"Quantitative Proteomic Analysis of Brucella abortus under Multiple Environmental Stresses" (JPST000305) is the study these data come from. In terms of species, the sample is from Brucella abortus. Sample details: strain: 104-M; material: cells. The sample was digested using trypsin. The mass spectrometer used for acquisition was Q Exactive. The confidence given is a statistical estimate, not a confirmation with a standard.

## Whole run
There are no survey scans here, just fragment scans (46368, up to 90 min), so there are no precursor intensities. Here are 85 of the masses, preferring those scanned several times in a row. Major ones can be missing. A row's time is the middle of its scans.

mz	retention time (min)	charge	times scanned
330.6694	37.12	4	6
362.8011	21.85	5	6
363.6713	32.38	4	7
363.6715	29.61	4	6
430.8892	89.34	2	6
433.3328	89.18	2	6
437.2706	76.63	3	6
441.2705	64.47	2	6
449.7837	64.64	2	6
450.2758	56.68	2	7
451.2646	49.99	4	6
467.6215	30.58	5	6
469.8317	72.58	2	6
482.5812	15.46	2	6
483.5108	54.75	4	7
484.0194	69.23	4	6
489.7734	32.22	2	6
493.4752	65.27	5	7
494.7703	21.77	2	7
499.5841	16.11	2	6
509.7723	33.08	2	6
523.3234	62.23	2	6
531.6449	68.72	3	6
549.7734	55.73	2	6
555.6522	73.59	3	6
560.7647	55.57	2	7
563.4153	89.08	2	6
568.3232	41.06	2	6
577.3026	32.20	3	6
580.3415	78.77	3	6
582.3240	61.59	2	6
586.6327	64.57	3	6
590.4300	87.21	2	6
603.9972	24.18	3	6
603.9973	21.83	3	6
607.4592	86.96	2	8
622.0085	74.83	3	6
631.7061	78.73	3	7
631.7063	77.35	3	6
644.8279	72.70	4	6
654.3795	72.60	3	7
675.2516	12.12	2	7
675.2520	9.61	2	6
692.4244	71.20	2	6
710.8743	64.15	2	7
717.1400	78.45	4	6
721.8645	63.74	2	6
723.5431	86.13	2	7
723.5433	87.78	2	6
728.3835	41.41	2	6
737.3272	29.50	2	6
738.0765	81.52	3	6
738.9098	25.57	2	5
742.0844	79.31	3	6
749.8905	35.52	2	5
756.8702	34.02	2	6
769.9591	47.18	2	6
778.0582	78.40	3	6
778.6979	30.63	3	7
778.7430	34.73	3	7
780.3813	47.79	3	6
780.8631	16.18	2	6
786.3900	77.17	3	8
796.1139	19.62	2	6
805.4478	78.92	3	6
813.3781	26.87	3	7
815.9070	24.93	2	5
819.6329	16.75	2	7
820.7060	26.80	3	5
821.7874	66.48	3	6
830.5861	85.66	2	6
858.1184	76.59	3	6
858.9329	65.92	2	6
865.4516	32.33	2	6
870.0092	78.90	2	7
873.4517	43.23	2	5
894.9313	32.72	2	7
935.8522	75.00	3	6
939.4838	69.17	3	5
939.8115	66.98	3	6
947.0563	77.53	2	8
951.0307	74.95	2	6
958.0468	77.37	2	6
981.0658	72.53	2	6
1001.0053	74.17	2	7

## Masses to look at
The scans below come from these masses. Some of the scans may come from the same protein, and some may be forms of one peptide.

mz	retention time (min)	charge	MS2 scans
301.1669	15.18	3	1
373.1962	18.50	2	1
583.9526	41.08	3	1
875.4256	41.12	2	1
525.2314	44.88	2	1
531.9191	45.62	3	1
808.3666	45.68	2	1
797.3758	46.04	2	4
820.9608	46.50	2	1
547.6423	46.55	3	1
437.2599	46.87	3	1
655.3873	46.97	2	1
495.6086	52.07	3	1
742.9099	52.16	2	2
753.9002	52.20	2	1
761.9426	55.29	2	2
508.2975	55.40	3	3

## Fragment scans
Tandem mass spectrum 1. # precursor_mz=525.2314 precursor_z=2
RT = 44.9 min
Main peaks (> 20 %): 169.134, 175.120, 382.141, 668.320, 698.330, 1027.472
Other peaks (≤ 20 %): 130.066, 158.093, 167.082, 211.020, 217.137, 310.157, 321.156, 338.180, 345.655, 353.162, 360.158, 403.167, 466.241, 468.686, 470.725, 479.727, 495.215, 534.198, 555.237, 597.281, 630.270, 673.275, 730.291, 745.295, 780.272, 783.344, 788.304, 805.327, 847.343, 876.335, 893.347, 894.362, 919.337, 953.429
Peak annotations:
  158.093 y1-NH3
  175.120 y1
  217.137 a2
  321.156 y2-NH3
  338.180 y2
  382.141 b3
  403.167 y6++
  468.686 y7++
  555.237 y4
  668.320 y5
  788.304 y6-NH3
  805.327 y6
  919.337 y7-NH3
Best candidate: LMDLGC(+57.02)YR with a sodium ion in place of a proton (+21.982 Da) (unlocalised)
Confidence in the match: 90%
Other contenders: none
From: Small ribosomal subunit protein uS13 (rpsM, Q57CT0)

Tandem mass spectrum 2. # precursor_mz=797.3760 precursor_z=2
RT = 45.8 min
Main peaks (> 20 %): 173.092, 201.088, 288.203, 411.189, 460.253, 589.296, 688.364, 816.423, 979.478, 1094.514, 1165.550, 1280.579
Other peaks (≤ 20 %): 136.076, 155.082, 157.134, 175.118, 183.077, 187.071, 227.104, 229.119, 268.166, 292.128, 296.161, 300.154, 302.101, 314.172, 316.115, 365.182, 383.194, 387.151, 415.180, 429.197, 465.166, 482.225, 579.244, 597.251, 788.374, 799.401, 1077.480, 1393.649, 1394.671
Peak annotations:
  136.076 immonium Y
  173.092 a2
  175.118 y1
  183.077 b2-H2O
  187.071 int(DA)
  201.088 b2
  229.119 int(ID)
  288.203 y2
  292.128 int(YQ)
  296.161 b3-H2O
  300.154 int(AID)
  302.101 int(DAD)
  314.172 b3
  411.189 b4-H2O
  415.180 int(IDAD)
  429.197 b4
  460.253 y4
  465.166 int(DADY)
  482.225 b5-H2O
  589.296 y5
  597.251 b6-H2O
  688.364 y6
  788.374 precursor-H2O++
  799.401 y7-NH3
  816.423 y7
  979.478 y8
  1077.480 y9-NH3
  1094.514 y9
  1165.550 y10
  1280.579 y11
Best candidate: EAIDADYQVEGDLR
Confidence in the match: 99%
Other contenders: none
From: Small ribosomal subunit protein uS13 (rpsM, Q57CT0)

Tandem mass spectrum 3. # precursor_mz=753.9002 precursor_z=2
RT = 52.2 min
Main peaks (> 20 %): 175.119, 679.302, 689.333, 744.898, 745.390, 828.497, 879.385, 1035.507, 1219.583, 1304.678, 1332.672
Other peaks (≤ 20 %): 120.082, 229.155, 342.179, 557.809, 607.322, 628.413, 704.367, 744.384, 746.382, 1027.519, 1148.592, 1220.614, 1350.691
Peak annotations:
  175.119 y1
  342.179 b3
  628.413 y5
  679.302 b6
  704.367 y12++
  744.898 precursor-H2O++
  745.390 precursor-NH3++
  828.497 y7
  879.385 b8
  1035.507 y9-NH3
  1148.592 y10-NH3
  1219.583 b11
  1304.678 a12
  1332.672 b12
Best candidate: VNQLSDAEVLQIR with a sodium ion in place of a proton (+21.982 Da) (unlocalised)
Confidence in the match: 90%
Other contenders: none
From: Small ribosomal subunit protein uS13 (rpsM, Q57CT0)

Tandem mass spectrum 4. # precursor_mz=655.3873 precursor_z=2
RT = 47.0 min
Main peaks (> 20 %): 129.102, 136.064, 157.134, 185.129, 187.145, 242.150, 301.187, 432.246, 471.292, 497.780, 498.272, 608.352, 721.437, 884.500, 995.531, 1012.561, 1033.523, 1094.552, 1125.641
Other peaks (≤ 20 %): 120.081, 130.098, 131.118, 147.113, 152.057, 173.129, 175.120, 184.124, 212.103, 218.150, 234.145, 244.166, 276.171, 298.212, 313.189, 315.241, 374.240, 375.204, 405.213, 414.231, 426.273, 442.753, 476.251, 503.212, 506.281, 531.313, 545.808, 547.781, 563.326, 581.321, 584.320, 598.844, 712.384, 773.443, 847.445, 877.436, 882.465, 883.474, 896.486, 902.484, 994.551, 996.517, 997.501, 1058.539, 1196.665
Peak annotations:
  129.102 y1-H2O
  147.113 y1
  157.134 a2
  185.129 b2
  242.150 int(LQ)
  244.166 y2
  298.212 b3
  301.187 y3
  313.189 int(ALQ)
  405.213 int(LQY)
  426.273 b4
  442.753 y8++
  471.292 y5
  476.251 int(ALQY)
  498.272 y9-NH3++
  563.326 y10++
  598.844 y11++
  608.352 y6
  721.437 y7
  884.500 y8
  995.531 y9-NH3
  1012.561 y9
  1125.641 y10
Best candidate: IALQYIHGIGPK
Confidence in the match: 99%
Other contenders: none
From: Small ribosomal subunit protein uS13 (rpsM, Q57CT0)

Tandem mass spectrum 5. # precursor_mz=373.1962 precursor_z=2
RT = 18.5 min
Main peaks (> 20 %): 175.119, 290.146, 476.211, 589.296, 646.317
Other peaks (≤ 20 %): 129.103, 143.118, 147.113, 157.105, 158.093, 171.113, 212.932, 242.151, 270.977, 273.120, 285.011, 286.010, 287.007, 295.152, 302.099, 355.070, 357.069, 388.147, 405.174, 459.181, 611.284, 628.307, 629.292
Peak annotations:
  129.103 a2
  143.118 int(GI-CO)
  158.093 y1-NH3
  171.113 int(GI)
  175.119 y1
  242.151 int(GIA)
  273.120 y2-NH3
  290.146 y2
  295.152 y5++
  302.099 int(ADD)
  388.147 y3-NH3
  405.174 y3
  459.181 y4-NH3
  476.211 y4
  589.296 y5
  628.307 y6-H2O
  629.292 y6-NH3
  646.317 y6
Best candidate: VGIADDR
Confidence in the match: 99%
Other contenders: none
From: Small ribosomal subunit protein uS13 (rpsM, Q57CT0)

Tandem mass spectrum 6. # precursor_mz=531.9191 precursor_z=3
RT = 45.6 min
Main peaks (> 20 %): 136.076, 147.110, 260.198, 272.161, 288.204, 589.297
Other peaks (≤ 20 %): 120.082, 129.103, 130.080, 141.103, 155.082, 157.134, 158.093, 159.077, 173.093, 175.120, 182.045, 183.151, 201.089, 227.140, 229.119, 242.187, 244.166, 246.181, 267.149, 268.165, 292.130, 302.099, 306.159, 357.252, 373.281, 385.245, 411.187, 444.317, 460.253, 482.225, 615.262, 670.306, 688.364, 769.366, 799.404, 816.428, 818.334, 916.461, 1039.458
The same neutral mass as scan 2, in a different charge state and at about the same time. Shared peaks include that scan's b2, y1, y2, y4, y5, y6 and y7.
Peak annotations:
  136.076 immonium Y
  158.093 y1-NH3
  173.093 a2
  175.120 y1
  201.089 b2
  288.204 y2
  302.099 int(DAD)
  411.187 b4-H2O
  460.253 y4
  482.225 b5-H2O
  589.297 y5
  615.262 b6
  688.364 y6
  799.404 y7-NH3
  816.428 y7
Best candidate: EAIDADYQVEGDLR
Confidence in the match: 99%
Other contenders: none
From: Small ribosomal subunit protein uS13 (rpsM, Q57CT0)

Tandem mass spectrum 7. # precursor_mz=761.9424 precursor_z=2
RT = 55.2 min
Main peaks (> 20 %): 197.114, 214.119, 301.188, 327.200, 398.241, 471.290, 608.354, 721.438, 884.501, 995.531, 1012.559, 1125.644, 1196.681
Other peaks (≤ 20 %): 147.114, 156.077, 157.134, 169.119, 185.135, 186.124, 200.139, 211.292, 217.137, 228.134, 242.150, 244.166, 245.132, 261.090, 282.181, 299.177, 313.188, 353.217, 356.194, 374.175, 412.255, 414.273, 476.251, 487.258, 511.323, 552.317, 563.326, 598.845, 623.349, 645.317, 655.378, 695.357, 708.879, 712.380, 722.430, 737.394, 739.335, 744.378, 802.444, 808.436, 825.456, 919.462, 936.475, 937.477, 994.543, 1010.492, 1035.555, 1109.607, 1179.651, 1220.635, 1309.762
Against scan 4, this peptide measures about 213.11 Da heavier. The peaks in common include scan 4's y5, y6, y7, y8, y9, y10, y10++ and y11++. Shifted by that mass: that scan's b2 to 398.241 (b4 here), b3 to 511.323 (b5 here).
Peak annotations:
  147.114 y1
  186.124 a2
  200.139 int(NI-CO)
  214.119 b2
  228.134 int(NI)
  242.150 int(LQ)
  244.166 y2
  301.188 y3
  313.188 int(ALQ)
  327.200 b3
  398.241 b4
  412.255 int(NIAL)
  414.273 y4
  471.290 y5
  476.251 int(ALQY)
  511.323 b5
  563.326 y10++
  598.845 y11++
  608.354 y6
  655.378 y12++
  721.438 y7
  802.444 b7
  884.501 y8
  995.531 y9-NH3
  1012.559 y9
  1035.555 b9-NH3
  1109.607 b10
  1125.644 y10
  1179.651 y11-NH3
  1196.681 y11
  1309.762 y12
Best candidate: VNIALQYIHGIGPK
Confidence in the match: 99%
Other contenders: none
From: Small ribosomal subunit protein uS13 (rpsM, Q57CT0)

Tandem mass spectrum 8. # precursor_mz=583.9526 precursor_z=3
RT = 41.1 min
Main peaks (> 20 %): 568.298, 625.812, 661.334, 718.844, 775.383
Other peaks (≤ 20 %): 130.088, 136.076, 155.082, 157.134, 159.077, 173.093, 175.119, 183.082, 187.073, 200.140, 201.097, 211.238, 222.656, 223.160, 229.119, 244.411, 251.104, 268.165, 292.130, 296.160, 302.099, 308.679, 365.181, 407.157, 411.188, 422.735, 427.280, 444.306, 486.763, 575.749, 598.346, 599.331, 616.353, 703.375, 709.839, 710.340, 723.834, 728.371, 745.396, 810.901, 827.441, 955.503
Against scan 2, this peptide measures about 156.10 Da heavier. Recurring here: scan 2's y1. Shifted by that mass: that scan's y2 to 444.306 (y3 here), y4 to 616.353 (y5 here), y5 to 745.396 (y6 here).
Peak annotations:
  136.076 immonium Y
  159.077 int(DA-CO)
  173.093 a2
  175.119 y1
  187.073 int(DA)
  222.656 y3++
  229.119 int(ID)
  292.130 int(YQ)
  296.160 b3-H2O
  302.099 int(DAD)
  308.679 y5++
  407.157 int(DYQ)
  411.188 b4-H2O
  422.735 y7++
  427.280 y3-NH3
  444.306 y3
  486.763 y8++
  568.298 y9++
  598.346 y5-H2O
  599.331 y5-NH3
  616.353 y5
  625.812 y10++
  661.334 y11++
  709.839 y12-H2O++
  710.340 y12-H2O++ M+1
  718.844 y12++
  728.371 y6-NH3
  745.396 y6
  775.383 y13++
  810.901 y14++
  827.441 y7-NH3
  955.503 y8-NH3
Best candidate: EAIDADYQVEGDLRR
Confidence in the match: 99%
Other contenders: none
From: Small ribosomal subunit protein uS13 (rpsM, Q57CT0)

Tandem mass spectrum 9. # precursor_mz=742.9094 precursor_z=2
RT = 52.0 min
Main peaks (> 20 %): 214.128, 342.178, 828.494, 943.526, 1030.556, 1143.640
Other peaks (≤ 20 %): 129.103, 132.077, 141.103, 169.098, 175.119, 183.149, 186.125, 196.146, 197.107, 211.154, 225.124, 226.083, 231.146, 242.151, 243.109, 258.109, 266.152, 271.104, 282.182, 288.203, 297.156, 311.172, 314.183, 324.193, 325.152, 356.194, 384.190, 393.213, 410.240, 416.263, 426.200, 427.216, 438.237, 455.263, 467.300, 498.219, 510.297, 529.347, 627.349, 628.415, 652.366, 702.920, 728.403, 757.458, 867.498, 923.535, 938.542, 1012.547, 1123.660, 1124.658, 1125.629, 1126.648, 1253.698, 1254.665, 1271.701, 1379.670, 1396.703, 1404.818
Against scan 3, this peptide measures about 21.98 Da lighter. Shared peaks include that scan's b3, y1, y5 and y7.
Peak annotations:
  175.119 y1
  186.125 a2
  242.151 int(QL)
  243.109 int(NQ)
  288.203 y2
  314.183 a3
  325.152 b3-NH3
  342.178 b3
  356.194 int(NQL)
  416.263 y3
  438.237 b4-NH3
  455.263 b4
  529.347 y4
  627.349 y11-H2O++
  628.415 y5
  757.458 y6
  828.494 y7
  943.526 y8
  1012.547 y9-H2O
  1030.556 y9
  1125.629 y10-H2O
  1143.640 y10
  1253.698 y11-H2O
  1254.665 y11-NH3
  1271.701 y11
Best candidate: VNQLSDAEVLQIR
Confidence in the match: 99%
Other contenders: none
From: Small ribosomal subunit protein uS13 (rpsM, Q57CT0)

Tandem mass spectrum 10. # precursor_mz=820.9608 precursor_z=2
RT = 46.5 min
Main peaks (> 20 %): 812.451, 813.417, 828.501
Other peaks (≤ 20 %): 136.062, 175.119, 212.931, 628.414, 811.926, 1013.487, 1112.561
Relative to scan 9, this peptide measures about 156.10 Da heavier. The peaks in common include that scan's y1, y5 and y7.
Peak annotations:
  175.119 y1
  628.414 y5
  812.451 precursor-NH3++
  813.417 b7
  828.501 y7
  1013.487 b9
  1112.561 b10
Best candidate: RVNQLSDAEVLQIR
Confidence in the match: 90%
Other contenders: none
From: Small ribosomal subunit protein uS13 (rpsM, Q57CT0)

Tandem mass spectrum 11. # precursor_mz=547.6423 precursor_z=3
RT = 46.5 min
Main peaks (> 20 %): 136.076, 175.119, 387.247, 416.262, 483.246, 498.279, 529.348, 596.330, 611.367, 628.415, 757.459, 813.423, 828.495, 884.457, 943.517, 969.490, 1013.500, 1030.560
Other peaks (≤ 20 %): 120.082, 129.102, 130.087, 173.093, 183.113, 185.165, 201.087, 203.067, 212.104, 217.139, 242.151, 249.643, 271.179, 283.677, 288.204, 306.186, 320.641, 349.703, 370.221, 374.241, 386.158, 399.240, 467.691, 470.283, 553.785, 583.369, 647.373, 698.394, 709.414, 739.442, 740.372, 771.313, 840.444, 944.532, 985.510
The same neutral mass as scan 10, at another charge and at about the same time. Recurring here: that scan's b7, b9, y1, y5 and y7.
Peak annotations:
  173.093 int(AE-CO)
  175.119 y1
  201.087 int(AE)
  203.067 int(SD)
  242.151 int(QL)
  249.643 b4++
  271.179 y2-NH3
  288.204 y2
  306.186 b5++
  349.703 b6++
  370.221 b3
  399.240 y3-NH3
  416.262 y3
  470.283 a4
  498.279 b4
  529.348 y4
  583.369 a5
  611.367 b5
  628.415 y5
  698.394 b6
  739.442 y6-H2O
  757.459 y6
  813.423 b7
  828.495 y7
  884.457 b8
  943.517 y8
  985.510 a9
  1013.500 b9
  1030.560 y9
Best candidate: RVNQLSDAEVLQIR
Confidence in the match: 99%
Other contenders: none
From: Small ribosomal subunit protein uS13 (rpsM, Q57CT0)

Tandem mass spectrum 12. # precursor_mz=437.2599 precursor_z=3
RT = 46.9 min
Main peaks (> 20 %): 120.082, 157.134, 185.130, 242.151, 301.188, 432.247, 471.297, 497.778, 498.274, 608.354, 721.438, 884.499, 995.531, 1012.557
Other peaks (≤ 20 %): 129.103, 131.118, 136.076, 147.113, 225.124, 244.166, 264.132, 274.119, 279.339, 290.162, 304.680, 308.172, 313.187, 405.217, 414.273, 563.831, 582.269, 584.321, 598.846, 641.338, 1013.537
The same neutral mass as scan 4, in a different charge state and at about the same time. Shared peaks include scan 4's y2, y3, y5, y6, y7, y8, y9 and y11++.
Peak annotations:
  129.103 y1-H2O
  136.076 immonium Y
  147.113 y1
  157.134 a2
  185.130 b2
  242.151 int(LQ)
  244.166 y2
  301.188 y3
  304.680 y6++
  308.172 int(IHG)
  313.187 int(ALQ)
  405.217 int(LQY)
  414.273 y4
  471.297 y5
  498.274 y9-NH3++
  598.846 y11++
  608.354 y6
  721.438 y7
  884.499 y8
  995.531 y9-NH3
  1012.557 y9
Best candidate: IALQYIHGIGPK
Confidence in the match: 99%
Other contenders: none
From: Small ribosomal subunit protein uS13 (rpsM, Q57CT0)

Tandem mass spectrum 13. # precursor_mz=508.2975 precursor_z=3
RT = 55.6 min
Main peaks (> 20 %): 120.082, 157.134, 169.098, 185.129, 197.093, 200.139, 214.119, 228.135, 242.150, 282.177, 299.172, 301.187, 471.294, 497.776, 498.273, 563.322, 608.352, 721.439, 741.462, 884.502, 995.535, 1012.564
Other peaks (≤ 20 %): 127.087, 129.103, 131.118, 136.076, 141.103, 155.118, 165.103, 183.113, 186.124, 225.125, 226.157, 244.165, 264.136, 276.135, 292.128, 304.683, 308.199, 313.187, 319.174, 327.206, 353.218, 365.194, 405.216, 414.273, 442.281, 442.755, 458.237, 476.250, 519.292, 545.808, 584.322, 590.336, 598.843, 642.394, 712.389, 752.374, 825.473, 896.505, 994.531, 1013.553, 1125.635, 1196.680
The same neutral mass as scan 7, at another charge and at about the same time. The peaks in common include scan 7's y6, y7, y8, y9, y10, y10++, y11 and y11++.
Peak annotations:
  129.103 y1-H2O
  136.076 immonium Y
  157.134 int(IA-CO)
  185.129 int(IA)
  186.124 a2
  197.093 b2-NH3
  200.139 int(NI-CO)
  214.119 b2
  226.157 y2-H2O
  228.135 int(NI)
  242.150 int(LQ)
  244.165 y2
  264.136 int(QY-CO)
  292.128 int(QY)
  299.172 int(NIA)
  301.187 y3
  304.683 y6++
  313.187 int(ALQ)
  327.206 b3
  365.194 int(HGIG)
  405.216 int(LQY)
  414.273 y4
  442.755 y8++
  471.294 y5
  476.250 int(ALQY)
  498.273 y9-NH3++
  563.322 y10++
  590.336 y11-NH3++
  598.843 y11++
  608.352 y6
  721.439 y7
  884.502 y8
  995.535 y9-NH3
  1012.564 y9
  1125.635 y10
  1196.680 y11
Best candidate: VNIALQYIHGIGPK
Confidence in the match: 99%
Other contenders: none
From: Small ribosomal subunit protein uS13 (rpsM, Q57CT0)

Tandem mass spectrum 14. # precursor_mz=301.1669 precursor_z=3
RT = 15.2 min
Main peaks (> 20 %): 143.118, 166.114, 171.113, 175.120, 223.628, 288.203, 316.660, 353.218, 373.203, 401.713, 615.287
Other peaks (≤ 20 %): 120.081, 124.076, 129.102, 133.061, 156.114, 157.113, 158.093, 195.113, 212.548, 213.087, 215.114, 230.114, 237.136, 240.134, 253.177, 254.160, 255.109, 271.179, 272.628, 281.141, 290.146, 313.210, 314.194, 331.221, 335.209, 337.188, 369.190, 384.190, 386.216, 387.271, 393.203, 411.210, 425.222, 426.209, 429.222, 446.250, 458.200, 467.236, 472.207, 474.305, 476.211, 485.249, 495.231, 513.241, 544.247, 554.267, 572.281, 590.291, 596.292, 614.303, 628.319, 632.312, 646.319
Against scan 5, the neutral mass is about 156.10 Da heavier. Recurring here: scan 5's y1. Moved by the same mass, divided by the ion's charge: scan 5's y2 to 446.250 (y3 here), y4 to 632.312 (y5 here), y5++ to 373.203 (y6++ here).
Peak annotations:
  129.102 a2
  143.118 int(GI-CO)
  158.093 y1-NH3
  166.114 y2++
  171.113 int(GI)
  175.120 y1
  215.114 y3-NH3++
  223.628 y3++
  272.628 y4-NH3++
  281.141 y4++
  313.210 y2-H2O
  314.194 y2-NH3
  316.660 y5++
  331.221 y2
  373.203 y6++
  393.203 y7-NH3++
  401.713 y7++
  429.222 y3-NH3
  446.250 y3
  458.200 int(ADDR)
  544.247 y4-NH3
  614.303 y5-H2O
  615.287 y5-NH3
  632.312 y5
Best candidate: VGIADDRR
Confidence in the match: 99%
Other contenders: none
From: Small ribosomal subunit protein uS13 (rpsM, Q57CT0)
Probably co-isolated: RPDGSVIR (3+), giving b2 254.160, y2 288.203, b3 369.190, y3 387.271, b4 426.209, y4 474.305, b5 513.241

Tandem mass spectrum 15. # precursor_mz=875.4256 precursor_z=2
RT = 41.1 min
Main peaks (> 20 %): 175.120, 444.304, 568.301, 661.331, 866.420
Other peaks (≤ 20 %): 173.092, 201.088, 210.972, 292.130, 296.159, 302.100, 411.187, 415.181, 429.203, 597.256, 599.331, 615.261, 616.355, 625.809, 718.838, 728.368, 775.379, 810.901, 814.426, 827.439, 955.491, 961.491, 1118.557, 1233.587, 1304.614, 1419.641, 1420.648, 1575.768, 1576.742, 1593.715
The same neutral mass as scan 8, at another charge and at about the same time. Recurring here: that scan's y3, y5, y9++, y10++, y11++, y12++, y13++ and y14++.
Peak annotations:
  173.092 a2
  175.120 y1
  201.088 b2
  292.130 int(YQ)
  296.159 b3-H2O
  302.100 int(DAD)
  411.187 b4-H2O
  415.181 int(IDAD)
  429.203 b4
  444.304 y3
  568.301 y9++
  597.256 b6-H2O
  599.331 y5-NH3
  615.261 b6
  616.355 y5
  625.809 y10++
  661.331 y11++
  718.838 y12++
  728.368 y6-NH3
  775.379 y13++
  810.901 y14++
  827.439 y7-NH3
  866.420 precursor-H2O++
  955.491 y8-NH3
  1118.557 y9-NH3
  1233.587 y10-NH3
  1304.614 y11-NH3
  1419.641 b13
  1420.648 b13 M+1
Best candidate: EAIDADYQVEGDLRR
Confidence in the match: 99%
Other contenders: none
From: Small ribosomal subunit protein uS13 (rpsM, Q57CT0)

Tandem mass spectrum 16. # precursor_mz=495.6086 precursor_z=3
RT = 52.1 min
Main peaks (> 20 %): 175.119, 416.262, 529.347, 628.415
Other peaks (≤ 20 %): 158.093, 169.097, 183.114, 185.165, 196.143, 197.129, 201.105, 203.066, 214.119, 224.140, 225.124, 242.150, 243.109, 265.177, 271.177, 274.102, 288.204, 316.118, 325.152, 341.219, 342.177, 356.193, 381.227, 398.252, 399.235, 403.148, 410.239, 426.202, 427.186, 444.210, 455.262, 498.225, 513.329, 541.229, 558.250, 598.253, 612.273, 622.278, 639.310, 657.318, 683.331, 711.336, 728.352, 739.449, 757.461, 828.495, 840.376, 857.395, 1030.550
The same neutral mass as scan 9, at another charge and at about the same time. Recurring here: scan 9's y1, y2, y3, y4, y5, y6, y7 and y9.
Peak annotations:
  158.093 y1-NH3
  175.119 y1
  203.066 int(SD)
  214.119 b2
  242.150 int(QL)
  243.109 int(NQ)
  265.177 y4++
  271.177 y2-NH3
  274.102 int(SDA)
  288.204 y2
  325.152 b3-NH3
  341.219 int(VLQ)
  342.177 b3
  356.193 int(NQL)
  398.252 y3-H2O
  399.235 y3-NH3
  403.148 int(SDAE)
  416.262 y3
  444.210 int(QLSD)
  455.262 b4
  529.347 y4
  628.415 y5
  639.310 b6-H2O
  657.318 b6
  711.336 b7-NH3
  728.352 b7
  739.449 y6-H2O
  757.461 y6
  828.495 y7
  840.376 b8-NH3
  857.395 b8
  1030.550 y9
Best candidate: VNQLSDAEVLQIR
Confidence in the match: 99%
Other contenders: none
From: Small ribosomal subunit protein uS13 (rpsM, Q57CT0)

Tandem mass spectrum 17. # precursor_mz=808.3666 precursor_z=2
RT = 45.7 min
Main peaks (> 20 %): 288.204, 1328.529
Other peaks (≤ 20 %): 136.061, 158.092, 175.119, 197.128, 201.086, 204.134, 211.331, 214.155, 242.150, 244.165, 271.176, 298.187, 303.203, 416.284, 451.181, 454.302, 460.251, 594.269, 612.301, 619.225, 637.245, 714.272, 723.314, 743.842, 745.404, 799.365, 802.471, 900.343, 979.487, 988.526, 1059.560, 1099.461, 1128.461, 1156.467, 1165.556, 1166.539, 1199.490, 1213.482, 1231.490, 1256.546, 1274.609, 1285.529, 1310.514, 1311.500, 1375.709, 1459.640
Compared with scan 2, the neutral mass is about 21.98 Da heavier. Shared peaks include that scan's b2, y1, y2, y4, y8 and y10. Moved by the same mass: scan 2's b4 to 451.181.
Peak annotations:
  158.092 y1-NH3
  175.119 y1
  201.086 b2
  271.176 y2-NH3
  288.204 y2
  451.181 b4
  460.251 y4
  637.245 b6
  743.842 y13++
  799.365 precursor-H2O++
  979.487 y8
  1156.467 b10
  1165.556 y10
  1285.529 y11-NH3
  1310.514 b12-H2O
  1311.500 b12-NH3
  1328.529 b12
Best candidate: EAIDADYQVEGDLR, carrying a sodium ion in place of a proton (+21.982 Da) at an undetermined site
Confidence in the match: 90%
Other contenders: none
From: Small ribosomal subunit protein uS13 (rpsM, Q57CT0)

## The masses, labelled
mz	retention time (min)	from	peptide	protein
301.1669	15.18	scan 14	VGIADDRR	rpsM
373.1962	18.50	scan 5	VGIADDR	rpsM
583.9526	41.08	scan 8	EAIDADYQVEGDLRR	rpsM
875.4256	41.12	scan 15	EAIDADYQVEGDLRR	rpsM
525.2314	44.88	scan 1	LMDLGC(+57.02)YR + a sodium ion in place of a proton (+21.982 Da) (site open)	rpsM
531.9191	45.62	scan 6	EAIDADYQVEGDLR	rpsM
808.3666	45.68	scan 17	EAIDADYQVEGDLR and a sodium ion in place of a proton (+21.982 Da), position not fixed by the fragments	rpsM
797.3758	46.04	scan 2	EAIDADYQVEGDLR	rpsM
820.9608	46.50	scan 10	RVNQLSDAEVLQIR	rpsM
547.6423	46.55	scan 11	RVNQLSDAEVLQIR	rpsM
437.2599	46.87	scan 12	IALQYIHGIGPK	rpsM
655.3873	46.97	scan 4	IALQYIHGIGPK	rpsM
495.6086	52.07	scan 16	VNQLSDAEVLQIR	rpsM
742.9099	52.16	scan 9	VNQLSDAEVLQIR	rpsM
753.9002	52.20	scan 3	VNQLSDAEVLQIR, carrying a sodium ion in place of a proton (+21.982 Da) at an undetermined site	rpsM
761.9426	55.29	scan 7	VNIALQYIHGIGPK	rpsM
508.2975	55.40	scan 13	VNIALQYIHGIGPK	rpsM

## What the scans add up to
- Scans 1, 2, 3, 4, 5, 6, 7, 8, 9, 10, 11, 12, 13, 14, 15, 16 and 17: 9 peptides of Small ribosomal subunit protein uS13 (rpsM, Q57CT0). These scans cover residues 15-28, 37-72 and 81-88 of its 122 residues.